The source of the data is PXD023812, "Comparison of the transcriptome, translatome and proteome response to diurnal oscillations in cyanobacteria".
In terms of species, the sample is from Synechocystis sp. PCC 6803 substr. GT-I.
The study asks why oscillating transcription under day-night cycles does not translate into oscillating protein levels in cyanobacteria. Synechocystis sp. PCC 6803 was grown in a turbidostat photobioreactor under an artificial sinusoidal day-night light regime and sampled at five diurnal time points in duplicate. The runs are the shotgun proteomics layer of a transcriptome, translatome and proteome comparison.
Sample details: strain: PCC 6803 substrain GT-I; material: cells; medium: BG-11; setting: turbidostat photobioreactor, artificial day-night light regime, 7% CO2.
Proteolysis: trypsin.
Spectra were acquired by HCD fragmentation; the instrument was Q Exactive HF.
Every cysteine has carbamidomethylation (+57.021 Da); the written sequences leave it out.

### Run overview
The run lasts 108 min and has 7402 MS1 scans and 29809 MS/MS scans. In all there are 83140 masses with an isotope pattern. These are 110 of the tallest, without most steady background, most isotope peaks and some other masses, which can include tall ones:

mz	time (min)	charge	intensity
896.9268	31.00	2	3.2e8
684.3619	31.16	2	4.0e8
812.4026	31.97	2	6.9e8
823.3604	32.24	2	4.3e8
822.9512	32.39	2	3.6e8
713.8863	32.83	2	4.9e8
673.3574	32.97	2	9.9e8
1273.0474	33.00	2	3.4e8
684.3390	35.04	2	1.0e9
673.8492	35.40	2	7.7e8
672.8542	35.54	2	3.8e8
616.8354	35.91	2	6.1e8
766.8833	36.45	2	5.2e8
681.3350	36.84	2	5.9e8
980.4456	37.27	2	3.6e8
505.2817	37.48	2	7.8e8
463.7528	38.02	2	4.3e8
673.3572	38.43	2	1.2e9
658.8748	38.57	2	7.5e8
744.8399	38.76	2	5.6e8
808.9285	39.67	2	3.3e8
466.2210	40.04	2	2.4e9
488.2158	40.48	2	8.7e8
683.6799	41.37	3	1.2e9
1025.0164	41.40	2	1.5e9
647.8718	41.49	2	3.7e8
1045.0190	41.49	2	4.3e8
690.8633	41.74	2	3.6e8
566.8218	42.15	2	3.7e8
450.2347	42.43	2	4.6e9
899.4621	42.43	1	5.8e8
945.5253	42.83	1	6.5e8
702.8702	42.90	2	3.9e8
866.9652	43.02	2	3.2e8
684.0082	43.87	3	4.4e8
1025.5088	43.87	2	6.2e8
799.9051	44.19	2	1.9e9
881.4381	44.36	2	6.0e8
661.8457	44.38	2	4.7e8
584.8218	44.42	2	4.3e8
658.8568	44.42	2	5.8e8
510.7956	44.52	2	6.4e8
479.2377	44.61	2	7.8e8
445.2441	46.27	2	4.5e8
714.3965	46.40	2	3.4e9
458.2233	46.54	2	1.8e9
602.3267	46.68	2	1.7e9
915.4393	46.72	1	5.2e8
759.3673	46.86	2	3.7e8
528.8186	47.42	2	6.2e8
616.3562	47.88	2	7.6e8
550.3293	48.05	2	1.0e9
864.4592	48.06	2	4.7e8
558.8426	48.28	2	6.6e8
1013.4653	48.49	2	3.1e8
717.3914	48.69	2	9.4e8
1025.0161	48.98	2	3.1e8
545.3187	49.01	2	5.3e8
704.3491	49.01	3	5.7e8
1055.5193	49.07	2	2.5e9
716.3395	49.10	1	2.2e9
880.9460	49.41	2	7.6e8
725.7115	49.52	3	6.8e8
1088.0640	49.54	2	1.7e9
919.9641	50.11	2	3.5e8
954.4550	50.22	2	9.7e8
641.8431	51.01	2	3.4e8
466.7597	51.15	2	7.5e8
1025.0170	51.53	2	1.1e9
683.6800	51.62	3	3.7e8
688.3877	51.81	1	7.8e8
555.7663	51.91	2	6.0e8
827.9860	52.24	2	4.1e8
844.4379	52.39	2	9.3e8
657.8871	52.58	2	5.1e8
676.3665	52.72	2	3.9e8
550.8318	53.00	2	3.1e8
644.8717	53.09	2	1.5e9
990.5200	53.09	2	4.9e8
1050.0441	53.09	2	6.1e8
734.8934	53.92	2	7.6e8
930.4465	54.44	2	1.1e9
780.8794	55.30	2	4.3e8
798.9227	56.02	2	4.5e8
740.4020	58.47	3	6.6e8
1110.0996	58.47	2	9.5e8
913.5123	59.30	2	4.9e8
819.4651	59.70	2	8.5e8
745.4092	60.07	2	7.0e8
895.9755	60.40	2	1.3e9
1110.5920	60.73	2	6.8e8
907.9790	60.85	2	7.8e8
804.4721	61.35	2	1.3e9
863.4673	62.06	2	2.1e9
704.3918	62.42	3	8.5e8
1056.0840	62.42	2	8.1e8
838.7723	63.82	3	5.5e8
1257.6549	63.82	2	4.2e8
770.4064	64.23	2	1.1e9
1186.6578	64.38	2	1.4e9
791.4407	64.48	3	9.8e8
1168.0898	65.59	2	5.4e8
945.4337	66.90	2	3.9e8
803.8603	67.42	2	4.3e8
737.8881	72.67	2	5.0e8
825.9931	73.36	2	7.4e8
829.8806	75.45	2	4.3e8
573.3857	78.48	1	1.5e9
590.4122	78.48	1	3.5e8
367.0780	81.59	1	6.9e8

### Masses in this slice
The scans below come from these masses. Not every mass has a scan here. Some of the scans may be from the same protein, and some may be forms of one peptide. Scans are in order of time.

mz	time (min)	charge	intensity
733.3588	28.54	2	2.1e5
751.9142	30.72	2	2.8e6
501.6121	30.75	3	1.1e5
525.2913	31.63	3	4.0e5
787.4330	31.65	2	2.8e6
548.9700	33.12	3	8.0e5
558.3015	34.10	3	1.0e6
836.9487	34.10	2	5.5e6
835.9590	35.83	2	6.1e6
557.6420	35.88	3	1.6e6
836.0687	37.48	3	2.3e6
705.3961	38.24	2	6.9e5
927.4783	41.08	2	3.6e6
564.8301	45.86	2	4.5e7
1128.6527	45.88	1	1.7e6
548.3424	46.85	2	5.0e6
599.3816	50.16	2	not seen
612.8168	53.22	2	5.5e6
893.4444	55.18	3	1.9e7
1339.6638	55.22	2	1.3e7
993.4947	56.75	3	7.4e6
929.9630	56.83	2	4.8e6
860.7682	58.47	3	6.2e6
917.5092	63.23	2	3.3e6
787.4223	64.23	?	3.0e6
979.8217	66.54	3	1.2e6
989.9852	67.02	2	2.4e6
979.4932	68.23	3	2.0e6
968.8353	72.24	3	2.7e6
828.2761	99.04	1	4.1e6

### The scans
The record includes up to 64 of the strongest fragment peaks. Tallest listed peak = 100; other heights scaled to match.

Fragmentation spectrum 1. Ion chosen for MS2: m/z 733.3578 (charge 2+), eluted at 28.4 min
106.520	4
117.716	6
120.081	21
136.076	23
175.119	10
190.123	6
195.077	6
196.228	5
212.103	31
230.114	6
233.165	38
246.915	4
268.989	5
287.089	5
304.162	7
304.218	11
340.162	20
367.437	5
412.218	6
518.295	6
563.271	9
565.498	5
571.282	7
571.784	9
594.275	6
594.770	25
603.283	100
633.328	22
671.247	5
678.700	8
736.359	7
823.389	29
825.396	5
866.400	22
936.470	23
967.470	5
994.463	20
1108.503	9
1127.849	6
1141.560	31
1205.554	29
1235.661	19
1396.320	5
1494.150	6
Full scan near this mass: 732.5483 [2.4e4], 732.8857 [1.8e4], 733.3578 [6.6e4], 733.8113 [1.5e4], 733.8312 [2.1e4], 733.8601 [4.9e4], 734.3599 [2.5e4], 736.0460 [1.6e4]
Match: FIPNQSNM[Oxidation]TIER
Match confidence: 0.99
Next best: n/a
Assignments: 175.119 [y1 +R], 304.162 [y2 +E], 518.295 [y4 +TI], 866.400 [y7 +SNM[Oxidation]], 994.463 [y8 +Q], 1108.503 [y9 +N], 1205.554 [y10 +P], 603.283 [y10^2], 1141.560 [y10-CH4SO], 571.282 [y10-CH4SO^2], 594.275 [y10-H2O^2], 594.770 [y10-NH3^2], 233.165 [a2], 212.103 [int. PN], 340.162 [int. PNQ], 120.081 [Imm-F], 571.784 [y10-CH4SO^2+i]
Likely co-fragmented peptide: TQSLVISSQSSTAR [z=2] - 230.114 [b2], 736.359 [y7], 823.389 [y8], 936.470 [y9], 1235.661 [y12]

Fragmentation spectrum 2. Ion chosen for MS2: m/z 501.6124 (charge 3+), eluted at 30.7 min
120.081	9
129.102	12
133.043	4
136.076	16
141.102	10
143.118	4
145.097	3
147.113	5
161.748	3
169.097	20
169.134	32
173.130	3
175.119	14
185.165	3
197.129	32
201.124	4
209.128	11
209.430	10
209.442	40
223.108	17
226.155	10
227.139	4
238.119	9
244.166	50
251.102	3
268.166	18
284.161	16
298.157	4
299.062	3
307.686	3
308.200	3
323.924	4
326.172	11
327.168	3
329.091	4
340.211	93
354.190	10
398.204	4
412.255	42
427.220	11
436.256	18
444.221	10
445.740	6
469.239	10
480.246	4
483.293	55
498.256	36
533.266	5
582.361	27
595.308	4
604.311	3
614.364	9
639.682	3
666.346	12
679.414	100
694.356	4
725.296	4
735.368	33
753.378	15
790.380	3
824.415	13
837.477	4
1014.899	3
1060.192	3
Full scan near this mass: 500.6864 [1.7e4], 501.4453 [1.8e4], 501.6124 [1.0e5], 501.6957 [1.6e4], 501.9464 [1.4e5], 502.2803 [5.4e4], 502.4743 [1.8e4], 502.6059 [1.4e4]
Match: APVETPASAPVAPAPK
Match confidence: 0.99
Next best: n/a
Assignments: 147.113 [y1 +K], 244.166 [y2 +P], 412.255 [y4 +PA], 483.293 [y5 +A], 582.361 [y6 +V], 679.414 [y7 +P], 340.211 [y7^2], 837.477 [y9 +SA], 169.097 [b2 +AP], 268.166 [b3 +V], 498.256 [b5 +ET], 595.308 [b6 +P], 666.346 [b7 +A], 753.378 [b8 +S], 824.415 [b9 +A], 129.102 [y1-H2O], 226.155 [y2-H2O], 227.139 [y2-NH3], 480.246 [b5-H2O], 735.368 [b8-H2O], 141.102 [a2], 169.134 [int. PV-CO], 197.129 [int. PV], 326.172 [int. PVE], 327.168 [int. PASA], 427.220 [int. PVET], 436.256 [int. PVAPA]

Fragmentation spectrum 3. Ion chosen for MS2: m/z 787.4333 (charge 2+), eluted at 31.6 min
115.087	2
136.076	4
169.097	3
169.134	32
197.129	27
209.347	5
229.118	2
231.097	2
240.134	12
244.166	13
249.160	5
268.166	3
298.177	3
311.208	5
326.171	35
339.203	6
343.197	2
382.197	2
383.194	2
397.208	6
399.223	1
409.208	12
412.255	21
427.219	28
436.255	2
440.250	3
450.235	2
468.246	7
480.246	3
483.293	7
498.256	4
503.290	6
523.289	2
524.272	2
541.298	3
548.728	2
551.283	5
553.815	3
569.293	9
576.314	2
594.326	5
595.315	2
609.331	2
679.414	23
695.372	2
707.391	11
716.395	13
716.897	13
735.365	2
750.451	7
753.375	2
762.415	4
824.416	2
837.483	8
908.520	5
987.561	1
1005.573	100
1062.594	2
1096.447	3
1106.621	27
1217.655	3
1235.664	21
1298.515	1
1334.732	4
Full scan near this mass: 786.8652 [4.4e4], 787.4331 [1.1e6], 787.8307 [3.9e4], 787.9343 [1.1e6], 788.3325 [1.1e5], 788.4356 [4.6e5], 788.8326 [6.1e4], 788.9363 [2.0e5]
Against scan 2, this peptide measures about 71.04 Da heavier. The peaks in common include that scan's y2, y4, y5, y7 and y9. Shifted by that mass: that scan's b2 to 240.134 (b3 here), b3 to 339.203 (b4 here), b5 to 569.293 (b6 here), b8 to 824.416 (b9 here).
Match: AAPVETPASAPVAPAPK
Match confidence: 0.99
Next best: n/a
Assignments: 244.166 [y2 +PK], 412.255 [y4 +PA], 483.293 [y5 +A], 679.414 [y7 +PV], 750.451 [y8 +A], 837.483 [y9 +S], 908.520 [y10 +A], 1005.573 [y11 +P], 503.290 [y11^2], 1106.621 [y12 +T], 553.815 [y12^2], 1235.664 [y13 +E], 1334.732 [y14 +V], 716.395 [y15^2 +P], 240.134 [b3 +AAP], 339.203 [b4 +V], 468.246 [b5 +E], 569.293 [b6 +T], 824.416 [b9 +PAS], 298.177 [y3-NH3], 987.561 [y11-H2O], 1217.655 [y13-H2O], 609.331 [y13-H2O^2], 707.391 [y15-H2O^2], 450.235 [b5-H2O], 551.283 [b6-H2O], 115.087 [a2], 311.208 [a4], 440.250 [a5], 541.298 [a6], 169.097 [int. AP], 169.134 [int. PV-CO], 197.129 [int. PV], 229.118 [int. VE], 231.097 [int. ET], 268.166 [int. APV], 326.171 [int. PVE], 397.208 [int. APVE], 427.219 [int. PVET], 436.255 [int. PVAPA], 523.289 [int. PASAPV], 524.272 [int. PVETP], 716.897 [y15^2+i]

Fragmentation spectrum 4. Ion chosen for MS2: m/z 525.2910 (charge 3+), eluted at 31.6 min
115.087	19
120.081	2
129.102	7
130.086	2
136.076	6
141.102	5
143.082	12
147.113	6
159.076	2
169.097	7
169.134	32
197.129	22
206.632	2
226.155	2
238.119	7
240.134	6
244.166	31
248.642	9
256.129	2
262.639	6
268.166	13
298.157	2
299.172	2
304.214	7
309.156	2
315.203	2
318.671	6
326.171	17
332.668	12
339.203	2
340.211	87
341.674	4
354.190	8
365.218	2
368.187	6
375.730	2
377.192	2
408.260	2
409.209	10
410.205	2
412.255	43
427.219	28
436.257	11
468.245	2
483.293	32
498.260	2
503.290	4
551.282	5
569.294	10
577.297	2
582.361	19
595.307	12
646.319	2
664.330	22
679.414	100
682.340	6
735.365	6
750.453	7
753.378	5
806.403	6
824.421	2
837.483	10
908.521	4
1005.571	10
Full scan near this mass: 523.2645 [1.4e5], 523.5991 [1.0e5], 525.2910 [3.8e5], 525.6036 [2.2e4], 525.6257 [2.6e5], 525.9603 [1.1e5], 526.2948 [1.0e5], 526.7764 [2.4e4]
Same neutral mass as scan 3, in a different charge state and at about the same time. The peaks in common include scan 3's y4, y5, y7, y8, y9, y10, y11 and y11^2.
Match: AAPVETPASAPVAPAPK
Match confidence: 0.99
Next best: n/a
Assignments: 147.113 [y1 +K], 244.166 [y2 +P], 315.203 [y3 +A], 412.255 [y4 +P], 206.632 [y4^2], 483.293 [y5 +A], 582.361 [y6 +V], 679.414 [y7 +P], 340.211 [y7^2], 750.453 [y8 +A], 375.730 [y8^2], 837.483 [y9 +S], 908.521 [y10 +A], 1005.571 [y11 +P], 503.290 [y11^2], 143.082 [b2 +AA], 240.134 [b3 +P], 339.203 [b4 +V], 468.245 [b5 +E], 569.294 [b6 +T], 824.421 [b9 +PAS], 129.102 [y1-H2O], 130.086 [y1-NH3], 226.155 [y2-H2O], 551.282 [b6-H2O], 806.403 [b9-H2O], 115.087 [a2], 141.102 [int. AP-CO], 159.076 [int. AS], 169.097 [int. AP], 169.134 [int. PV-CO], 197.129 [int. PV], 238.119 [int. PAS-H2O], 256.129 [int. PAS], 268.166 [int. APV], 326.171 [int. PVE], 365.218 [int. PVAP], 427.219 [int. PVET], 436.257 [int. PVAPA], 595.307 [int. PVETPA]

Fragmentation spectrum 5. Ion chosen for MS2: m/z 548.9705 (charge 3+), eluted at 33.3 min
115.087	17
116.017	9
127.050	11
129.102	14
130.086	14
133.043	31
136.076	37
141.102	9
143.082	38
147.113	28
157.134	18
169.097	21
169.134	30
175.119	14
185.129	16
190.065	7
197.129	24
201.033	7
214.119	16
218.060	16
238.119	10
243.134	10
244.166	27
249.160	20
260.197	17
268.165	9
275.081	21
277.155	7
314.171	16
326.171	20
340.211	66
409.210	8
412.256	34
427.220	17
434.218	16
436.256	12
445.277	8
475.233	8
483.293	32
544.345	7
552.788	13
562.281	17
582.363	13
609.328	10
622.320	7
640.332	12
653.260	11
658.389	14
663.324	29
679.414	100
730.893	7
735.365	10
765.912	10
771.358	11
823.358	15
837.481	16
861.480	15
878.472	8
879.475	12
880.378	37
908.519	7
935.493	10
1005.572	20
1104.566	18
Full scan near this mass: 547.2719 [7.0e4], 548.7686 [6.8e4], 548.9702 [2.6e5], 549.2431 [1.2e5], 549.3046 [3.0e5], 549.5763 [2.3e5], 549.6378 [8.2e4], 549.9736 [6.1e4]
Relative to scan 3, this peptide measures about 71.04 Da heavier. Shared peaks include that scan's y2, y4, y5, y7, y9, y10 and y11. Moved by the same mass: scan 3's b6 to 640.332 (b7 here).
Match: AAAPVETPASAPVAPAPK
Match confidence: 0.99
Next best: n/a
Assignments: 147.113 [y1 +K], 244.166 [y2 +P], 412.256 [y4 +PA], 483.293 [y5 +A], 582.363 [y6 +V], 679.414 [y7 +P], 340.211 [y7^2], 837.481 [y9 +SA], 908.519 [y10 +A], 1005.572 [y11 +P], 143.082 [b2 +AA], 214.119 [b3 +A], 640.332 [b7], 129.102 [y1-H2O], 130.086 [y1-NH3], 609.328 [y13-H2O^2], 622.320 [b7-H2O], 115.087 [a2], 268.165 [int. APV], 326.171 [int. PVE], 427.220 [int. PVET], 436.256 [int. PVAPA]

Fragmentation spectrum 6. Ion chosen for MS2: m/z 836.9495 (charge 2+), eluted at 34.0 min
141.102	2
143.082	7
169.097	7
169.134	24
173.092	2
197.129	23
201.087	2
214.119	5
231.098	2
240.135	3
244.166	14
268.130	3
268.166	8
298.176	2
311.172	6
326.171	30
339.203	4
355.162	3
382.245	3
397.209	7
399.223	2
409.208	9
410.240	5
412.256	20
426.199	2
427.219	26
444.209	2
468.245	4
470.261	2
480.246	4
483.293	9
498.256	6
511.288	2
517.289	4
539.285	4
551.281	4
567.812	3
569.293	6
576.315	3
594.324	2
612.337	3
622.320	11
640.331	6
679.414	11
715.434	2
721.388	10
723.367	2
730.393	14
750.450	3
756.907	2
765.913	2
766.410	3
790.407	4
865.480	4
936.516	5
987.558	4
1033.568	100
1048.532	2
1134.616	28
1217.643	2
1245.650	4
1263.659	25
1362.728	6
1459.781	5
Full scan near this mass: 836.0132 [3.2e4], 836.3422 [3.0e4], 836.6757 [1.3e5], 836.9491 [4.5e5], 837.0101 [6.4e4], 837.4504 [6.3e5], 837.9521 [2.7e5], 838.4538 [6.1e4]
Relative to scan 5, the neutral mass is about 27.99 Da heavier. The peaks in common include scan 5's b2, b3, b7, y2, y4, y5 and y7. Shifted by that mass: scan 5's y9 to 865.480, y10 to 936.516, y11 to 1033.568.
Match: AAAPVETPAS[Formyl]APVAPAPK
Match confidence: 0.90
Next best: n/a
Assignments: 244.166 [y2 +PK], 412.256 [y4 +PA], 483.293 [y5 +A], 679.414 [y7 +PV], 750.450 [y8 +A], 865.480 [y9 +S[Formyl]], 936.516 [y10 +A], 1033.568 [y11 +P], 517.289 [y11^2], 1134.616 [y12 +T], 567.812 [y12^2], 1263.659 [y13 +E], 1362.728 [y14 +V], 1459.781 [y15 +P], 730.393 [y15^2], 765.913 [y16^2 +A], 143.082 [b2 +AA], 214.119 [b3 +A], 311.172 [b4 +P], 410.240 [b5 +V], 539.285 [b6 +E], 640.331 [b7 +T], 298.176 [y3-NH3], 1245.650 [y13-H2O], 721.388 [y15-H2O^2], 756.907 [y16-H2O^2], 622.320 [b7-H2O], 790.407 [b9-H2O], 382.245 [a5], 511.288 [a6], 612.337 [a7], 141.102 [int. AP-CO], 169.097 [int. AP], 169.134 [int. PV-CO], 197.129 [int. PV], 231.098 [int. ET], 240.135 [int. AAP], 268.166 [int. APV], 326.171 [int. PVE], 339.203 [int. AAPV], 355.162 [int. PAS[Formyl]A], 397.209 [int. APVE], 427.219 [int. PVET], 551.281 [int. PAS[Formyl]APV], 766.410 [y16^2+i]

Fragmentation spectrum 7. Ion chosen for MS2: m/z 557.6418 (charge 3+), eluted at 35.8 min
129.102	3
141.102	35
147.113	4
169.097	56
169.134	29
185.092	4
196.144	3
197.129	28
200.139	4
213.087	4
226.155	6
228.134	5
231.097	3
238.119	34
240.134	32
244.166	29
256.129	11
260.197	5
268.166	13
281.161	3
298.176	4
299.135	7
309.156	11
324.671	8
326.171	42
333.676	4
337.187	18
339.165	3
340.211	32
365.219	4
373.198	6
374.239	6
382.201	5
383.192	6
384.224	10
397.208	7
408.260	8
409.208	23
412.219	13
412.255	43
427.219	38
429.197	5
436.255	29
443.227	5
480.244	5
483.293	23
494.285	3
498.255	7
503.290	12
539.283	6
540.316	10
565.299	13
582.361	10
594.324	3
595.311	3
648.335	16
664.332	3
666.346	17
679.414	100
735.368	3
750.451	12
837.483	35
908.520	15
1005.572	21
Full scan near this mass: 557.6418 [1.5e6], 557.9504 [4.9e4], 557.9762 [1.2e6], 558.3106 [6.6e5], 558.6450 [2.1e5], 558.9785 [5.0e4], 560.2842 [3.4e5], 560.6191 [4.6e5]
Relative to scan 5, the neutral mass is about 26.01 Da heavier. The peaks in common include that scan's y4, y5, y6, y7, y7^2, y9, y10 and y11. Shifted by that mass: that scan's b2 to 169.097, b3 to 240.134, b7 to 666.346.
Match: [Delta:H(2)C(2)]-AAAPVETPASAPVAPAPK
Match confidence: 0.90
Next best: n/a
Assignments: 147.113 [y1 +K], 244.166 [y2 +P], 412.255 [y4 +PA], 483.293 [y5 +A], 582.361 [y6 +V], 679.414 [y7 +P], 340.211 [y7^2], 750.451 [y8 +A], 837.483 [y9 +S], 908.520 [y10 +A], 1005.572 [y11 +P], 503.290 [y11^2], 169.097 [b2 +[Delta:H(2)C(2)]-AA], 240.134 [b3 +A], 337.187 [b4 +P], 436.255 [b5 +V], 565.299 [b6 +E], 666.346 [b7 +T], 129.102 [y1-H2O], 226.155 [y2-H2O], 298.176 [y3-NH3], 494.285 [y11-H2O^2], 648.335 [b7-H2O], 141.102 [a2], 408.260 [a5], 169.134 [int. PV-CO], 197.129 [int. PV], 213.087 [int. ET-H2O], 231.097 [int. ET], 238.119 [int. PAS-H2O], 256.129 [int. PAS], 268.166 [int. APV], 326.171 [int. PVE], 365.219 [int. PVAP], 397.208 [int. APVE], 427.219 [int. PVET], 595.311 [int. PVETPA]

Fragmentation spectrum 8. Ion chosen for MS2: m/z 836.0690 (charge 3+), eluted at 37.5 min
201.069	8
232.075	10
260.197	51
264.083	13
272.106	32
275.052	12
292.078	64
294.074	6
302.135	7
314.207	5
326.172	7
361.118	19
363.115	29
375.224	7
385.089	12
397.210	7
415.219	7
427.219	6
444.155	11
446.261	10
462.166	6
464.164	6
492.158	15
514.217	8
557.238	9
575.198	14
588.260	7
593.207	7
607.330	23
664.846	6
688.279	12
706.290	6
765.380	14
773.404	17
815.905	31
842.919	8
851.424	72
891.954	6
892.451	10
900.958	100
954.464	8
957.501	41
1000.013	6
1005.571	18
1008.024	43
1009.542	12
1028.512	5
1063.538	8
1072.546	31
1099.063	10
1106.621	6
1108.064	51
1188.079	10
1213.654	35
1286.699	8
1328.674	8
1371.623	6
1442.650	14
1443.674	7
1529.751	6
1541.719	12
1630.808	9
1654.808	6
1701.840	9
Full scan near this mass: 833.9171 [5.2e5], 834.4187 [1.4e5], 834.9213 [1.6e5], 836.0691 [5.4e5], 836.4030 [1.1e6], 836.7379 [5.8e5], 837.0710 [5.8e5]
Match: MCAETIVATSNN[Deamidated]GQRVPTEADLK
Match confidence: 0.99
Next best: n/a
Assignments: 260.197 [y2 +LK], 375.224 [y3 +D], 446.261 [y4 +A], 773.404 [y7 +PTE], 1213.654 [y11], 607.330 [y11^2], 1328.674 [y12 +N[Deamidated]], 664.846 [y12^2], 1529.751 [y14 +SN], 765.380 [y14^2], 1630.808 [y15 +T], 815.905 [y15^2], 1701.840 [y16 +A], 851.424 [y16^2], 900.958 [y17^2 +V], 957.501 [y18^2 +I], 1008.024 [y19^2 +T], 1072.546 [y20^2 +E], 1108.064 [y21^2 +A], 1188.079 [y22^2 +C], 292.078 [b2 +MC], 363.115 [b3 +A], 492.158 [b4 +E], 593.207 [b5 +T], 706.290 [b6 +I], 842.919 [y16-NH3^2], 891.954 [y17-H2O^2], 892.451 [y17-NH3^2], 1063.538 [y20-H2O^2], 1099.063 [y21-H2O^2], 575.198 [b5-H2O], 688.279 [b6-H2O], 264.083 [a2], 464.164 [a4], 232.075 [int. CA], 302.135 [int. AET], 314.207 [int. TIV], 361.118 [int. CAE], 415.219 [int. AETI], 427.219 [int. VPTE], 462.166 [int. CAET], 514.217 [int. PTEAD]

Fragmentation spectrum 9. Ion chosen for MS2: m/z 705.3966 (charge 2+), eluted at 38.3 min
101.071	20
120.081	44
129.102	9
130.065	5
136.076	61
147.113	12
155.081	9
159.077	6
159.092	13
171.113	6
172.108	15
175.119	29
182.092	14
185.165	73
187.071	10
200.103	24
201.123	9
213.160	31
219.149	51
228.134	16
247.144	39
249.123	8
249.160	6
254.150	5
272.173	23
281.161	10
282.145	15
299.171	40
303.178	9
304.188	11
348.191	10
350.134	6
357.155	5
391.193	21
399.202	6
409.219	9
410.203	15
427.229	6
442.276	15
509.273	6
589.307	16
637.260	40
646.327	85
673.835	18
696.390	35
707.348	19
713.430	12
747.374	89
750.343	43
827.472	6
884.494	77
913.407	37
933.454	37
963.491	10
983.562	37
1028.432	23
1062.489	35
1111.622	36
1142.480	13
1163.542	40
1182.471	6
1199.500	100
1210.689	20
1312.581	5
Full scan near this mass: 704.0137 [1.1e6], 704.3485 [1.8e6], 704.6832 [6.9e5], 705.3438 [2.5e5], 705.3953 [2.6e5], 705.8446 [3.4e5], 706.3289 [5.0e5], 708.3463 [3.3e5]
Match: QAVQVGNSALGLPR
Match confidence: 0.99
Next best: n/a
Assignments: 175.119 [y1 +R], 272.173 [y2 +P], 442.276 [y4 +GL], 713.430 [y7 +SAL], 827.472 [y8 +N], 884.494 [y9 +G], 983.562 [y10 +V], 1111.622 [y11 +Q], 1210.689 [y12 +V], 200.103 [b2 +QA], 299.171 [b3 +V], 427.229 [b4 +Q], 182.092 [b2-H2O], 281.161 [b3-H2O], 282.145 [b3-NH3], 409.219 [b4-H2O], 410.203 [b4-NH3], 509.273 [b5-NH3], 101.071 [a1], 172.108 [a2], 696.390 [parent-H2O^2]

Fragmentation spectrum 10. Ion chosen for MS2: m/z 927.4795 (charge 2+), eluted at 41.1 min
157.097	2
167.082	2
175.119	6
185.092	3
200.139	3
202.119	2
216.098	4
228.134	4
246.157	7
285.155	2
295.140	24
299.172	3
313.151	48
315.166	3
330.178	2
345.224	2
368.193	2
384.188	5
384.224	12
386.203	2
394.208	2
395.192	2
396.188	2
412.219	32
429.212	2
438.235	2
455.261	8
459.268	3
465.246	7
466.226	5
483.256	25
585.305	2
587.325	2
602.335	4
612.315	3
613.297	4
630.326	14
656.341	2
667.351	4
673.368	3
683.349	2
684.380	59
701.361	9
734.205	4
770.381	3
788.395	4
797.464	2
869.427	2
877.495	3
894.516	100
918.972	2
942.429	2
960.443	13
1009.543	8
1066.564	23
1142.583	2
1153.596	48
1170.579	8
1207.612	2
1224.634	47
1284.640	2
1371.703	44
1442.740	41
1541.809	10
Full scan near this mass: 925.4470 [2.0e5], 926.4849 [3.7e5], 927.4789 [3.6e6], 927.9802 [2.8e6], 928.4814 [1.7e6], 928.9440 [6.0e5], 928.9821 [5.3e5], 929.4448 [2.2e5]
Match: PSQVAFASGDPIPQNVAR
Match confidence: 0.99
Next best: n/a
Assignments: 175.119 [y1 +R], 246.157 [y2 +A], 345.224 [y3 +V], 459.268 [y4 +N], 587.325 [y5 +Q], 684.380 [y6 +P], 797.464 [y7 +I], 894.516 [y8 +P], 1009.543 [y9 +D], 1066.564 [y10 +G], 1153.596 [y11 +S], 1224.634 [y12 +A], 1371.703 [y13 +F], 1442.740 [y14 +A], 1541.809 [y15 +V], 185.092 [b2 +PS], 313.151 [b3 +Q], 412.219 [b4 +V], 483.256 [b5 +A], 630.326 [b6 +F], 701.361 [b7 +A], 788.395 [b8 +S], 960.443 [b10 +GD], 1170.579 [b12 +PI], 667.351 [y6-NH3], 877.495 [y8-NH3], 1207.612 [y12-NH3], 167.082 [b2-H2O], 295.140 [b3-H2O], 394.208 [b4-H2O], 395.192 [b4-NH3], 465.246 [b5-H2O], 466.226 [b5-NH3], 612.315 [b6-H2O], 613.297 [b6-NH3], 683.349 [b7-H2O], 770.381 [b8-H2O], 942.429 [b10-H2O], 157.097 [a2], 285.155 [a3], 384.224 [a4], 455.261 [a5], 602.335 [a6], 673.368 [a7], 1142.583 [a12], 918.972 [parent-NH3^2], 200.139 [int. QV-CO], 216.098 [int. SQ], 228.134 [int. QV], 299.172 [int. QVA], 315.166 [int. SQV], 386.203 [int. SQVA]

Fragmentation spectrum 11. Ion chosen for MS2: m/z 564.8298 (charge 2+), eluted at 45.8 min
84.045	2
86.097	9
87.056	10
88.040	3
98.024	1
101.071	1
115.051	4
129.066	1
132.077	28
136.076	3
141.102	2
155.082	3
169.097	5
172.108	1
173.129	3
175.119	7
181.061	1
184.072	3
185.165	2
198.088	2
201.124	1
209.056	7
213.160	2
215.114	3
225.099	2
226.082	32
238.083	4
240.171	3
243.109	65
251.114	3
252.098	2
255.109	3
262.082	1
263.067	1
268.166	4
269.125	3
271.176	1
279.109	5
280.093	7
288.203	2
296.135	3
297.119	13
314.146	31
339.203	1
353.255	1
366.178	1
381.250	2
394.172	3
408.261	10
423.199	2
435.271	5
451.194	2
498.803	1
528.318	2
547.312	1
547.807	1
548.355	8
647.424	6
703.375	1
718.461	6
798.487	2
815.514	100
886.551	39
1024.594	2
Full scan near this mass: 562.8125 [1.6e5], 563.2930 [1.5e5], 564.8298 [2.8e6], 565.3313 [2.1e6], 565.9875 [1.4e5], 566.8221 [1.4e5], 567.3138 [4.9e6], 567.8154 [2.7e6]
Match: NQAPAVIFLR
Match confidence: 0.99
Next best: n/a
Assignments: 175.119 [y1 +R], 288.203 [y2 +L], 435.271 [y3 +F], 548.355 [y4 +I], 647.424 [y5 +V], 718.461 [y6 +A], 815.514 [y7 +P], 408.261 [y7^2], 886.551 [y8 +A], 243.109 [b2 +NQ], 314.146 [b3 +A], 271.176 [y2-NH3], 798.487 [y7-NH3], 225.099 [b2-H2O], 226.082 [b2-NH3], 296.135 [b3-H2O], 297.119 [b3-NH3], 394.172 [b4-NH3], 87.056 [a1], 215.114 [a2], 141.102 [int. AP-CO], 169.097 [int. AP], 185.165 [int. VI-CO], 213.160 [int. VI], 268.166 [int. PAV], 339.203 [int. APAV], 381.250 [int. PAVI], 528.318 [int. PAVIF], 84.045 [Imm-Q-NH3], 86.097 [Imm-L/I], 101.071 [Imm-Q]

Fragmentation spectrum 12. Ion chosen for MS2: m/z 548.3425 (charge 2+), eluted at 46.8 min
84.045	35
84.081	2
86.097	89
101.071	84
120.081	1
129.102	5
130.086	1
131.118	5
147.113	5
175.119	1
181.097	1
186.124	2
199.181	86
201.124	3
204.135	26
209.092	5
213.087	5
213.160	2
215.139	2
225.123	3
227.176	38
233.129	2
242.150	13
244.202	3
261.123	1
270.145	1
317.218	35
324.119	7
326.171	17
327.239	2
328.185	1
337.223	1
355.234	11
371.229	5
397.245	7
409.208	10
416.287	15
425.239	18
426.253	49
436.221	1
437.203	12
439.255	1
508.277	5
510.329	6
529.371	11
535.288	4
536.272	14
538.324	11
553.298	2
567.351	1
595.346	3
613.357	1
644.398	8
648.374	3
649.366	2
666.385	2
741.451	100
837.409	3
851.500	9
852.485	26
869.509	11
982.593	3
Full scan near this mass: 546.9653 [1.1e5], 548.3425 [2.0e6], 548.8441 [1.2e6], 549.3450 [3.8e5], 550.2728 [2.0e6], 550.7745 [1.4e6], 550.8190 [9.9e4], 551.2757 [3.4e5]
Match: LLQPDLVLGK
Match confidence: 0.99
Next best: n/a
Assignments: 147.113 [y1 +K], 204.135 [y2 +G], 317.218 [y3 +L], 416.287 [y4 +V], 529.371 [y5 +L], 644.398 [y6 +D], 741.451 [y7 +P], 371.229 [y7^2], 869.509 [y8 +Q], 982.593 [y9 +L], 227.176 [b2 +LL], 355.234 [b3 +Q], 129.102 [y1-H2O], 130.086 [y1-NH3], 186.124 [y2-H2O], 851.500 [y8-H2O], 852.485 [y8-NH3], 426.253 [y8-H2O^2], 337.223 [b3-H2O], 199.181 [a2], 327.239 [a3], 213.087 [int. PD], 213.160 [int. LV], 242.150 [int. LQ], 326.171 [int. PDL], 328.185 [int. DLV], 425.239 [int. PDLV], 538.324 [int. PDLVL], 595.346 [int. PDLVLG], 84.045 [Imm-Q-NH3], 84.081 [Imm-K-NH3], 86.097 [Imm-L/I], 101.071 [Imm-Q]

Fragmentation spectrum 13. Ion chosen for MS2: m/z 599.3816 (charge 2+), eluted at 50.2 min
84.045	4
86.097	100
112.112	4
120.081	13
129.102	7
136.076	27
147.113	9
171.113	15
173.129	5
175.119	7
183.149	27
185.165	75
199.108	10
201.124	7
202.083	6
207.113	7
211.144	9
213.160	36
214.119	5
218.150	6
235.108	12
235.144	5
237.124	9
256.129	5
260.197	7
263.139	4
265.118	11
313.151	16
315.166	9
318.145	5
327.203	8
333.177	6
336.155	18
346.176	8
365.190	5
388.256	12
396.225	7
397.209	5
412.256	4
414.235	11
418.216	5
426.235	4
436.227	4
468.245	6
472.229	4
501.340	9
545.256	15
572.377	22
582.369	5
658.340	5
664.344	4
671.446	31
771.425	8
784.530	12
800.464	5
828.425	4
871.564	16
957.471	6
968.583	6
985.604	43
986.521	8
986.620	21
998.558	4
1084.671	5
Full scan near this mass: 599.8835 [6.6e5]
Match: IVNSLVALGALK
Match confidence: 0.99
Next best: n/a
Assignments: 147.113 [y1 +K], 260.197 [y2 +L], 388.256 [y4 +GA], 501.340 [y5 +L], 572.377 [y6 +A], 671.446 [y7 +V], 784.530 [y8 +L], 871.564 [y9 +S], 985.604 [y10 +N], 1084.671 [y11 +V], 213.160 [b2 +IV], 327.203 [b3 +N], 414.235 [b4 +S], 129.102 [y1-H2O], 968.583 [y10-NH3], 396.225 [b4-H2O], 397.209 [b4-NH3], 185.165 [a2], 171.113 [int. VA], 173.129 [int. SL-CO], 201.124 [int. SL], 202.083 [int. NS], 214.119 [int. VN], 315.166 [int. NSL], 86.097 [Imm-L/I]

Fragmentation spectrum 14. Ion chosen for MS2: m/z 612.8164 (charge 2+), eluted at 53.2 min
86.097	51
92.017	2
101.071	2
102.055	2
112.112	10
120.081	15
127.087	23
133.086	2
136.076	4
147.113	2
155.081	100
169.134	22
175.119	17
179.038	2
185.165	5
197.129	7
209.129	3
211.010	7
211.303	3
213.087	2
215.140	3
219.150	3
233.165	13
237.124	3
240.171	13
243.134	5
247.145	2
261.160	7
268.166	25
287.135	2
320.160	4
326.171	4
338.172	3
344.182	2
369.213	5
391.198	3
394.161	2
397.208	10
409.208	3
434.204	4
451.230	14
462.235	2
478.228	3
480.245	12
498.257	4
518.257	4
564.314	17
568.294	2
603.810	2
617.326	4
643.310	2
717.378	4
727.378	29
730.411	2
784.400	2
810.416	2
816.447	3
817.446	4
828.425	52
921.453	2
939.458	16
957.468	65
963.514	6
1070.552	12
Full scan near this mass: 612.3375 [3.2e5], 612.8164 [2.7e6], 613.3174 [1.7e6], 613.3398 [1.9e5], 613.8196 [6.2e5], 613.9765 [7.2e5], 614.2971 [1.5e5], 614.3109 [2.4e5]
Match: [Delta:H(2)C(2)]-AGIETYLFER
Match confidence: 0.90
Next best: n/a
Assignments: 175.119 [y1 +R], 451.230 [y3 +FE], 564.314 [y4 +L], 727.378 [y5 +Y], 828.425 [y6 +T], 957.468 [y7 +E], 1070.552 [y8 +I], 155.081 [b2 +[Delta:H(2)C(2)]-AG], 268.166 [b3 +I], 397.208 [b4 +E], 498.257 [b5 +T], 287.135 [y2-NH3], 434.204 [y3-NH3], 810.416 [y6-H2O], 939.458 [y7-H2O], 480.245 [b5-H2O], 643.310 [b6-H2O], 127.087 [a2], 240.171 [a3], 369.213 [a4], 603.810 [parent-H2O^2], 215.140 [int. IE-CO], 233.165 [int. LF-CO], 243.134 [int. IE], 261.160 [int. LF], 326.171 [int. IET-H2O], 344.182 [int. IET], 394.161 [int. ETY], 86.097 [Imm-L/I], 102.055 [Imm-E], 120.081 [Imm-F], 136.076 [Imm-Y]

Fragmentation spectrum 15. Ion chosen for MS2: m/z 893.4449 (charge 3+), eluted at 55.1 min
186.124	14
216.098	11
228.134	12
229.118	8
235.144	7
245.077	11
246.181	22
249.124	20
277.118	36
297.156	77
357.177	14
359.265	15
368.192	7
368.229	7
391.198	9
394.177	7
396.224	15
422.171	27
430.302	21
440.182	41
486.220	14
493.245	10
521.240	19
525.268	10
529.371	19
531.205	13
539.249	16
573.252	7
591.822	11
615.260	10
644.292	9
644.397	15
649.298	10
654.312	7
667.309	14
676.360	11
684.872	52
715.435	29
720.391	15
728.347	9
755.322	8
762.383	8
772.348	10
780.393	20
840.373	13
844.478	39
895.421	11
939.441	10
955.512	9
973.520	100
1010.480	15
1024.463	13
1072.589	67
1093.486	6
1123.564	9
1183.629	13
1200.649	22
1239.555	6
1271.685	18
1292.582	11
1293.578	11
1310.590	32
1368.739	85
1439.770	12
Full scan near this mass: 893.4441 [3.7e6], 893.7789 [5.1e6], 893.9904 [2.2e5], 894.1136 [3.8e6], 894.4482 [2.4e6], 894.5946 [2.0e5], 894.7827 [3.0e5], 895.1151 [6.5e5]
Match: EFYVQLDESQAPAQVEEADVAIVK
Match confidence: 0.99
Next best: n/a
Assignments: 246.181 [y2 +VK], 359.265 [y3 +I], 430.302 [y4 +A], 529.371 [y5 +V], 644.397 [y6 +D], 715.435 [y7 +A], 844.478 [y8 +E], 973.520 [y9 +E], 1072.589 [y10 +V], 1200.649 [y11 +Q], 1271.685 [y12 +A], 1368.739 [y13 +P], 684.872 [y13^2], 1439.770 [y14 +A], 720.391 [y14^2], 277.118 [b2 +EF], 440.182 [b3 +Y], 539.249 [b4 +V], 667.309 [b5 +Q], 780.393 [b6 +L], 895.421 [b7 +D], 1024.463 [b8 +E], 1239.555 [b10 +SQ], 1310.590 [b11 +A], 955.512 [y9-H2O], 1183.629 [y11-NH3], 591.822 [y11-H2O^2], 676.360 [y13-NH3^2], 422.171 [b3-H2O], 521.240 [b4-H2O], 649.298 [b5-H2O], 762.383 [b6-H2O], 1093.486 [b9-H2O], 1292.582 [b11-H2O], 249.124 [a2], 216.098 [int. SQ], 228.134 [int. VQ], 229.118 [int. LD], 245.077 [int. DE], 297.156 [int. QAP], 357.177 [int. QLD], 368.192 [int. QAPA], 391.198 [int. YVQ], 396.224 [int. PAQV], 486.220 [int. QLDE], 525.268 [int. PAQVE], 654.312 [int. PAQVEE], 1293.578 [b11-H2O+i]

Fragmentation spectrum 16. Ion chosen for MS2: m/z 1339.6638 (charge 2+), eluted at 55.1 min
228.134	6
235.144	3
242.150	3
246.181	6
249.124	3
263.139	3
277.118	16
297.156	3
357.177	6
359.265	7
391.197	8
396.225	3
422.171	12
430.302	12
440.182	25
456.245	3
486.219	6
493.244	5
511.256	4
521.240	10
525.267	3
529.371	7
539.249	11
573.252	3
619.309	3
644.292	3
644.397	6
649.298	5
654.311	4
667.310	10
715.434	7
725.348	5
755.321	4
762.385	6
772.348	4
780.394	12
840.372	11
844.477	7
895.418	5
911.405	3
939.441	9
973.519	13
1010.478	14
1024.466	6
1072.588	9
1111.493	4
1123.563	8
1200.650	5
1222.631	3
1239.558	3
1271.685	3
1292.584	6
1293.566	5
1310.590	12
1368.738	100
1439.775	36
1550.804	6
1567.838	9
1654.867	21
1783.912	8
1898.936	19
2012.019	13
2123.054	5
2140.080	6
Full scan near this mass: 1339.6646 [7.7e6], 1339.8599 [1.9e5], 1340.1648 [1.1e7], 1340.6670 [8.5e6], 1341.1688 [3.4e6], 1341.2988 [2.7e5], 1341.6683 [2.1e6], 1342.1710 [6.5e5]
Same neutral mass as scan 15, at another charge and at about the same time. Shared peaks include that scan's y7, y8, y9, y10, y11, y12, y13 and y14.
Match: EFYVQLDESQAPAQVEEADVAIVK
Match confidence: 0.99
Next best: n/a
Assignments: 246.181 [y2 +VK], 359.265 [y3 +I], 430.302 [y4 +A], 529.371 [y5 +V], 644.397 [y6 +D], 715.434 [y7 +A], 844.477 [y8 +E], 973.519 [y9 +E], 1072.588 [y10 +V], 1200.650 [y11 +Q], 1271.685 [y12 +A], 1368.738 [y13 +P], 1439.775 [y14 +A], 1567.838 [y15 +Q], 1654.867 [y16 +S], 1783.912 [y17 +E], 1898.936 [y18 +D], 2012.019 [y19 +L], 2140.080 [y20 +Q], 277.118 [b2 +EF], 440.182 [b3 +Y], 539.249 [b4 +V], 667.310 [b5 +Q], 780.394 [b6 +L], 895.418 [b7 +D], 1024.466 [b8 +E], 1111.493 [b9 +S], 1239.558 [b10 +Q], 1310.590 [b11 +A], 1550.804 [y15-NH3], 2123.054 [y20-NH3], 422.171 [b3-H2O], 521.240 [b4-H2O], 649.298 [b5-H2O], 762.385 [b6-H2O], 1292.584 [b11-H2O], 1293.566 [b11-NH3], 249.124 [a2], 511.256 [a4], 228.134 [int. VQ], 235.144 [int. YV-CO], 242.150 [int. QL], 263.139 [int. YV], 297.156 [int. QAP], 357.177 [int. QLD], 391.197 [int. YVQ], 396.225 [int. PAQV], 456.245 [int. VQLD], 486.219 [int. QLDE], 525.267 [int. PAQVE], 654.311 [int. PAQVEE]

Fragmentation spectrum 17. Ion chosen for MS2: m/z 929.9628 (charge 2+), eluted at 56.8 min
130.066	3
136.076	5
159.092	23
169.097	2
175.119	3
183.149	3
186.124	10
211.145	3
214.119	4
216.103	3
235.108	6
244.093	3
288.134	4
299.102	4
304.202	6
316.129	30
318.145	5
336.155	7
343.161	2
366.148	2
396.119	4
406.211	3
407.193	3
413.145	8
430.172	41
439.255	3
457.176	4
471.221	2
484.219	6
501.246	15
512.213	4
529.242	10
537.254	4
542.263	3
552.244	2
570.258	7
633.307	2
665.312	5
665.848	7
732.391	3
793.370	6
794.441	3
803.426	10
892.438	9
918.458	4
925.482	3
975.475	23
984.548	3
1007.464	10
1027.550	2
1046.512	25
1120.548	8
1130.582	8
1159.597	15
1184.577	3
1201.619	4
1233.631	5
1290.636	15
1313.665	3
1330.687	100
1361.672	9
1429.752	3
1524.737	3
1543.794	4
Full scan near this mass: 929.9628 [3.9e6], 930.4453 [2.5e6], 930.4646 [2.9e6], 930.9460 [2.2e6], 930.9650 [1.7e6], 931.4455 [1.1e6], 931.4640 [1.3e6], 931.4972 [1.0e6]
Match: WENVPLLDVQQMCVK
Match confidence: 0.99
Next best: n/a
Assignments: 406.211 [y3 +CVK], 537.254 [y4 +M], 665.312 [y5 +Q], 793.370 [y6 +Q], 892.438 [y7 +V], 1007.464 [y8 +D], 1120.548 [y9 +L], 1233.631 [y10 +L], 1330.687 [y11 +P], 665.848 [y11^2], 1429.752 [y12 +V], 1543.794 [y13 +N], 316.129 [b2 +WE], 430.172 [b3 +N], 529.242 [b4 +V], 1313.665 [y11-NH3], 413.145 [b3-NH3], 512.213 [b4-NH3], 288.134 [a2], 501.246 [a4], 183.149 [int. PL-CO], 186.124 [int. NV-CO], 211.145 [int. PL], 214.119 [int. NV], 244.093 [int. EN], 343.161 [int. ENV], 439.255 [int. PLLD], 471.221 [int. DVQQ], 159.092 [Imm-W]
Likely co-fragmented peptide: YATYAMLAGDASILDER [z=2] - 175.119 [y1], 235.108 [b2], 336.155 [b3], 570.258 [b5], 732.391 [y6], 803.426 [y7], 918.458 [y8], 975.475 [y9], 1046.512 [y10], 1159.597 [y11], 1290.636 [y12], 1361.672 [y13], 1524.737 [y14]

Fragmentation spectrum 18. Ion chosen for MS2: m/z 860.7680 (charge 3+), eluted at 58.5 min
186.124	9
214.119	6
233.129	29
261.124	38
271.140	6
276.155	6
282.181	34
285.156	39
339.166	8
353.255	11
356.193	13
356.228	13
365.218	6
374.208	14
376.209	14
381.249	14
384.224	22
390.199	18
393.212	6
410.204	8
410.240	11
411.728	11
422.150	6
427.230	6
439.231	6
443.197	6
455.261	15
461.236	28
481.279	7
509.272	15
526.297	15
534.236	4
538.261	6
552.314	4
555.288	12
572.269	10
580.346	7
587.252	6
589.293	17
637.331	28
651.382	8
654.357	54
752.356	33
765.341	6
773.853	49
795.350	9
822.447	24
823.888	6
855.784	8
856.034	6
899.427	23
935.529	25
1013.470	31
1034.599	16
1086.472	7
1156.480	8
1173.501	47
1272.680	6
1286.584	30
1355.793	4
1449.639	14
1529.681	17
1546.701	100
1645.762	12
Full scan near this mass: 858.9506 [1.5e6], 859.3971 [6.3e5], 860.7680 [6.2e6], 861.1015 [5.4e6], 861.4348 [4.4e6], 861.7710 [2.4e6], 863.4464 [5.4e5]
Match: VANVAAQPAIVPYLCNFYQANEK
Match confidence: 0.99
Next best: n/a
Assignments: 276.155 [y2 +EK], 390.199 [y3 +N], 461.236 [y4 +A], 589.293 [y5 +Q], 752.356 [y6 +Y], 899.427 [y7 +F], 1013.470 [y8 +N], 1173.501 [y9 +C], 587.252 [y9^2], 1286.584 [y10 +L], 1449.639 [y11 +Y], 1546.701 [y12 +P], 773.853 [y12^2], 1645.762 [y13 +V], 285.156 [b3 +VAN], 384.224 [b4 +V], 455.261 [b5 +A], 526.297 [b6 +A], 654.357 [b7 +Q], 822.447 [b9 +PA], 935.529 [b10 +I], 1034.599 [b11 +V], 572.269 [y5-NH3], 1156.480 [y9-NH3], 1529.681 [y12-NH3], 765.341 [y12-NH3^2], 509.272 [b6-NH3], 637.331 [b7-NH3], 356.228 [a4], 186.124 [int. NV-CO], 214.119 [int. NV], 233.129 [int. PY-CO], 261.124 [int. PY], 271.140 [int. AAQ], 282.181 [int. PAI], 356.193 [int. ANVA], 374.208 [int. PYL], 381.249 [int. PAIV], 410.240 [int. QPAI], 422.150 [int. CNF], 534.236 [int. PYLC], 795.350 [int. PYLCNF]

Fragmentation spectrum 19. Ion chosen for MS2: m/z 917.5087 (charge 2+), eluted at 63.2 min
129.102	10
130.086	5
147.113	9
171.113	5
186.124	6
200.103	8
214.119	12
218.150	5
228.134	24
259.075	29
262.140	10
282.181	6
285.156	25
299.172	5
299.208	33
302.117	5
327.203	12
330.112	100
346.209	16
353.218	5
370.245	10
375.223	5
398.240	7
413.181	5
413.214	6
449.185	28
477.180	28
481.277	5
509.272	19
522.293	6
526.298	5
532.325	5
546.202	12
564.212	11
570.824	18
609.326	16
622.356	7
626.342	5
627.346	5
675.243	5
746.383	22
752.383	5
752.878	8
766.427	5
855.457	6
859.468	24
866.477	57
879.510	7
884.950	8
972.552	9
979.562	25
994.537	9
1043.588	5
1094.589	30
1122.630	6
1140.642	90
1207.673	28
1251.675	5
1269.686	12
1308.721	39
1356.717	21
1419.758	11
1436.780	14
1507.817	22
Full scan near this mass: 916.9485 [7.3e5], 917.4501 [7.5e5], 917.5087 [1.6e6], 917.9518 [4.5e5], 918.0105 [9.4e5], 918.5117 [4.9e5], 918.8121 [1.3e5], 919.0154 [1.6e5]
Match: IGGVAQTLDLPFLYGAAK
Match confidence: 0.99
Next best: n/a
Assignments: 147.113 [y1 +K], 218.150 [y2 +A], 346.209 [y4 +GA], 509.272 [y5 +Y], 622.356 [y6 +L], 866.477 [y8 +PF], 979.562 [y9 +L], 1094.589 [y10 +D], 1207.673 [y11 +L], 1308.721 [y12 +T], 1436.780 [y13 +Q], 1507.817 [y14 +A], 171.113 [b2 +IG], 228.134 [b3 +G], 327.203 [b4 +V], 398.240 [b5 +A], 526.298 [b6 +Q], 627.346 [b7 +T], 855.457 [b9 +LD], 129.102 [y1-H2O], 130.086 [y1-NH3], 1419.758 [y13-NH3], 299.208 [a4], 370.245 [a5], 200.103 [int. GAA], 214.119 [int. GGV], 285.156 [int. GGVA], 299.172 [int. VAQ]

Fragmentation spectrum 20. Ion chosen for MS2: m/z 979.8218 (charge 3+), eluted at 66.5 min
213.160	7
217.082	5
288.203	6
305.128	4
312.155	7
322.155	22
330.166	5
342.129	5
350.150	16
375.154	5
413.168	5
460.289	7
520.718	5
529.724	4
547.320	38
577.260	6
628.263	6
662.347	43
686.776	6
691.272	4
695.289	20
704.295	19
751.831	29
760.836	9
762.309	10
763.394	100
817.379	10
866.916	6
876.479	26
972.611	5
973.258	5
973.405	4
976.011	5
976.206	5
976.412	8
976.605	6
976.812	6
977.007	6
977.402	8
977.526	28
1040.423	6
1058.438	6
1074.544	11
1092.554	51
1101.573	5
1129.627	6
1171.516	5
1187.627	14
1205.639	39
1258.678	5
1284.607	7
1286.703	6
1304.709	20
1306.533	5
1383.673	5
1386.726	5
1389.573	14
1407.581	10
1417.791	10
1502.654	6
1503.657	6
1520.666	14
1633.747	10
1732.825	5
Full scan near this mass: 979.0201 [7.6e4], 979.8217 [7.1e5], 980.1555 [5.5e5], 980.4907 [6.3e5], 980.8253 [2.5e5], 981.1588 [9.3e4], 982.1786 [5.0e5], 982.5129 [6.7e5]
Match: WYPDEASQSNQTLLVLDTLTN[Deamidated]STALR
Match confidence: 0.99
Next best: n/a
Assignments: 288.203 [y2 +LR], 460.289 [y4 +TA], 547.320 [y5 +S], 662.347 [y6 +N[Deamidated]], 763.394 [y7 +T], 876.479 [y8 +L], 977.526 [y9 +T], 1092.554 [y10 +D], 1205.639 [y11 +L], 1304.709 [y12 +V], 1417.791 [y13 +L], 350.150 [b2 +WY], 691.272 [b5 +PDE], 762.309 [b6 +A], 977.402 [b8 +SQ], 1306.533 [b11 +SNQ], 1407.581 [b12 +T], 1520.666 [b13 +L], 1633.747 [b14 +L], 1732.825 [b15 +V], 1074.544 [y10-H2O], 1187.627 [y11-H2O], 1286.703 [y12-H2O], 1389.573 [b12-H2O], 1502.654 [b13-H2O], 322.155 [a2], 213.160 [int. LV], 217.082 [int. DT], 312.155 [int. LDT-H2O], 330.166 [int. LDT], 342.129 [int. PDE], 375.154 [int. N[Deamidated]STA], 413.168 [int. PDEA], 1503.657 [b13-H2O+i]

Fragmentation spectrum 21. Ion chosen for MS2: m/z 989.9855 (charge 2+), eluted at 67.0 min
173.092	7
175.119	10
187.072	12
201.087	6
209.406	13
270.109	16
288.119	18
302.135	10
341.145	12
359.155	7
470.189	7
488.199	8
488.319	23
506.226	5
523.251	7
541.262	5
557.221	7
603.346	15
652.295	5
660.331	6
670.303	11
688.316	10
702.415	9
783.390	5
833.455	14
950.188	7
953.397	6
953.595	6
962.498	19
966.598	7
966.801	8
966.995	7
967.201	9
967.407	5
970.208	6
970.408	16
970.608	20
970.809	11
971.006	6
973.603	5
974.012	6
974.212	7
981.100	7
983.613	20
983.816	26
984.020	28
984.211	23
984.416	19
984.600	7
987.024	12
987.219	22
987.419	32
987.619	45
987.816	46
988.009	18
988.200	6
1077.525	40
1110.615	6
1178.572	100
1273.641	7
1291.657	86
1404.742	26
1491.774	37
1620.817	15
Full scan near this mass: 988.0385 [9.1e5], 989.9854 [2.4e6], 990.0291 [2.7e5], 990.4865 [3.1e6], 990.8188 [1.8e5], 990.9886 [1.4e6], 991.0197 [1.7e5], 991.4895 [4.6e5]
Match: GETAESLLTDEMVDSLLR
Match confidence: 0.99
Next best: n/a
Assignments: 175.119 [y1 +R], 488.319 [y4 +SLL], 603.346 [y5 +D], 702.415 [y6 +V], 833.455 [y7 +M], 962.498 [y8 +E], 1077.525 [y9 +D], 1178.572 [y10 +T], 1291.657 [y11 +L], 1404.742 [y12 +L], 1491.774 [y13 +S], 1620.817 [y14 +E], 187.072 [b2 +GE], 288.119 [b3 +T], 359.155 [b4 +A], 488.199 [b5 +E], 688.316 [b7 +SL], 1273.641 [y11-H2O], 270.109 [b3-H2O], 341.145 [b4-H2O], 470.189 [b5-H2O], 557.221 [b6-H2O], 670.303 [b7-H2O], 783.390 [b8-H2O], 173.092 [int. TA], 201.087 [int. AE], 302.135 [int. ETA]

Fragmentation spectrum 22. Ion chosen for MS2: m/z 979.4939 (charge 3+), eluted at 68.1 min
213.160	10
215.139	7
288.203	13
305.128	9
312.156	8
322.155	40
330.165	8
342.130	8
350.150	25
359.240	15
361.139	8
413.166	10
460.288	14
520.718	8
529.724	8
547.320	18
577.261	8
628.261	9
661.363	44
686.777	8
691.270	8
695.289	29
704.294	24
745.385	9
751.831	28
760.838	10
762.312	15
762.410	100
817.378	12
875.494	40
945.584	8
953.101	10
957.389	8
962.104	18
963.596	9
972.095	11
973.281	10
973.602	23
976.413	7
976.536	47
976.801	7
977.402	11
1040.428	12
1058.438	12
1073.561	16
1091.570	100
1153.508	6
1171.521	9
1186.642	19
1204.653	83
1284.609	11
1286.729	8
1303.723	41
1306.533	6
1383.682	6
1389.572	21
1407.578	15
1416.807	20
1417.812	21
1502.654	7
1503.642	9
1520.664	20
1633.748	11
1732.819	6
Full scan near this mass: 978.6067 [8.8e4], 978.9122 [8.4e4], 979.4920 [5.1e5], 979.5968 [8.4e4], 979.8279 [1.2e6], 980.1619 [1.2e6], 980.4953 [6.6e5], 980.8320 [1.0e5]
Compared with scan 20, the neutral mass is about 0.98 Da lighter. Shared peaks include scan 20's b11, b12, b13, b14, b15, y2, y4 and y5. Moved by the same mass: that scan's y6 to 661.363, y7 to 762.410, y8 to 875.494, y9 to 976.536, y10 to 1091.570.
Match: WYPDEASQSNQTLLVLDTLTNSTALR
Match confidence: 0.99
Next best: n/a
Assignments: 288.203 [y2 +LR], 359.240 [y3 +A], 460.288 [y4 +T], 547.320 [y5 +S], 661.363 [y6 +N], 762.410 [y7 +T], 875.494 [y8 +L], 976.536 [y9 +T], 1091.570 [y10 +D], 1204.653 [y11 +L], 1303.723 [y12 +V], 1416.807 [y13 +L], 350.150 [b2 +WY], 691.270 [b5 +PDE], 762.312 [b6 +A], 977.402 [b8 +SQ], 1306.533 [b11 +SNQ], 1407.578 [b12 +T], 1520.664 [b13 +L], 1633.748 [b14 +L], 1732.819 [b15 +V], 745.385 [y7-NH3], 1073.561 [y10-H2O], 1186.642 [y11-H2O], 1389.572 [b12-H2O], 1502.654 [b13-H2O], 1503.642 [b13-NH3], 322.155 [a2], 213.160 [int. LV], 215.139 [int. TL], 312.156 [int. LDT-H2O], 330.165 [int. LDT], 342.130 [int. PDE], 413.166 [int. PDEA], 628.261 [int. PDEASQ], 1417.812 [y13+i]

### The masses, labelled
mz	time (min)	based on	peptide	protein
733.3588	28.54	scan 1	FIPNQSNM[Oxidation]TIER	CRISPR type III-associated protein domain-containing protein (Q6ZEB1)
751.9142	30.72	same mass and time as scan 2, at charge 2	APVETPASAPVAPAPK	Sll1873 protein (P74135)
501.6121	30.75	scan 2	APVETPASAPVAPAPK	Sll1873 protein (P74135)
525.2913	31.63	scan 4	AAPVETPASAPVAPAPK	Sll1873 protein (P74135)
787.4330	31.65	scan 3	AAPVETPASAPVAPAPK	Sll1873 protein (P74135)
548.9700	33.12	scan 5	AAAPVETPASAPVAPAPK	Sll1873 protein (P74135)
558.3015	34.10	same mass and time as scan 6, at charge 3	AAAPVETPAS[Formyl]APVAPAPK	Sll1873 protein (P74135)
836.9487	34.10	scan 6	AAAPVETPAS[Formyl]APVAPAPK	Sll1873 protein (P74135)
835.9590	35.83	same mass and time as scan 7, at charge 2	[Delta:H(2)C(2)]-AAAPVETPASAPVAPAPK	Sll1873 protein (P74135)
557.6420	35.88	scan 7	[Delta:H(2)C(2)]-AAAPVETPASAPVAPAPK	Sll1873 protein (P74135)
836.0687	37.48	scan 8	MCAETIVATSNN[Deamidated]GQRVPTEADLK	chlP
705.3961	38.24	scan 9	QAVQVGNSALGLPR	sll1770
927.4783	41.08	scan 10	PSQVAFASGDPIPQNVAR	Sll1873 protein (P74135)
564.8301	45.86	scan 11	NQAPAVIFLR	Slr1854 protein (P73605)
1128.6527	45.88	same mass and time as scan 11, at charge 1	NQAPAVIFLR	Slr1854 protein (P73605)
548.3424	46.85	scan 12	LLQPDLVLGK	Slr0362 protein (Q55579)
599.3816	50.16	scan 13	IVNSLVALGALK	sll1770
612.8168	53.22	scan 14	[Delta:H(2)C(2)]-AGIETYLFER	chlP
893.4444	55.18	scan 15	EFYVQLDESQAPAQVEEADVAIVK	Sll1873 protein (P74135)
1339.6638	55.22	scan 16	EFYVQLDESQAPAQVEEADVAIVK	Sll1873 protein (P74135)
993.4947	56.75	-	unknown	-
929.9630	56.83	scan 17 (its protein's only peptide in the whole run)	WENVPLLDVQQMCVK	aroH (rests on one peptide)
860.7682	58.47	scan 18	VANVAAQPAIVPYLCNFYQANEK	CRISPR type III-associated protein domain-containing protein (Q6ZEB1)
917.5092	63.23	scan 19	IGGVAQTLDLPFLYGAAK	Slr0362 protein (Q55579)
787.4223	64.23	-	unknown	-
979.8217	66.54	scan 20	WYPDEASQSNQTLLVLDTLTN[Deamidated]STALR	Sll1390 protein (P74145)
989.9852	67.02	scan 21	GETAESLLTDEMVDSLLR	Sll1390 protein (P74145)
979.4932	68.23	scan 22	WYPDEASQSNQTLLVLDTLTNSTALR	Sll1390 protein (P74145)
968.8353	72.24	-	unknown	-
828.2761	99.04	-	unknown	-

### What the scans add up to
- Scans 1 and 18: 2 peptides of CRISPR type III-associated protein domain-containing protein (sll7087, Q6ZEB1). These scans cover residues 118-140 and 164-175 of its 268 residues.
- Scans 2, 3, 4, 5, 6, 7, 10, 15 and 16: 5 peptides of Sll1873 protein (sll1873, P74135). These scans cover residues 11-34, 61-78 and 83-100 of its 121 residues.
- Scans 8 and 14: 2 peptides of Geranylgeranyl diphosphate reductase (chlP, Q55087). These scans cover residues 24-33 and 302-324 of its 407 residues.
- Scans 9 and 13: 2 peptides of Uncharacterized protein sll1770 (sll1770, P73627). These scans cover residues 366-377 and 482-495 of its 585 residues.
- Scans 12 and 19: 2 peptides of Slr0362 protein (slr0362, Q55579). These scans cover residues 16-25 and 88-105 of its 184 residues.
- Scans 20, 21 and 22: 2 peptides of Sll1390 protein (sll1390, P74145). These scans cover residues 118-143 and 145-162 of its 249 residues.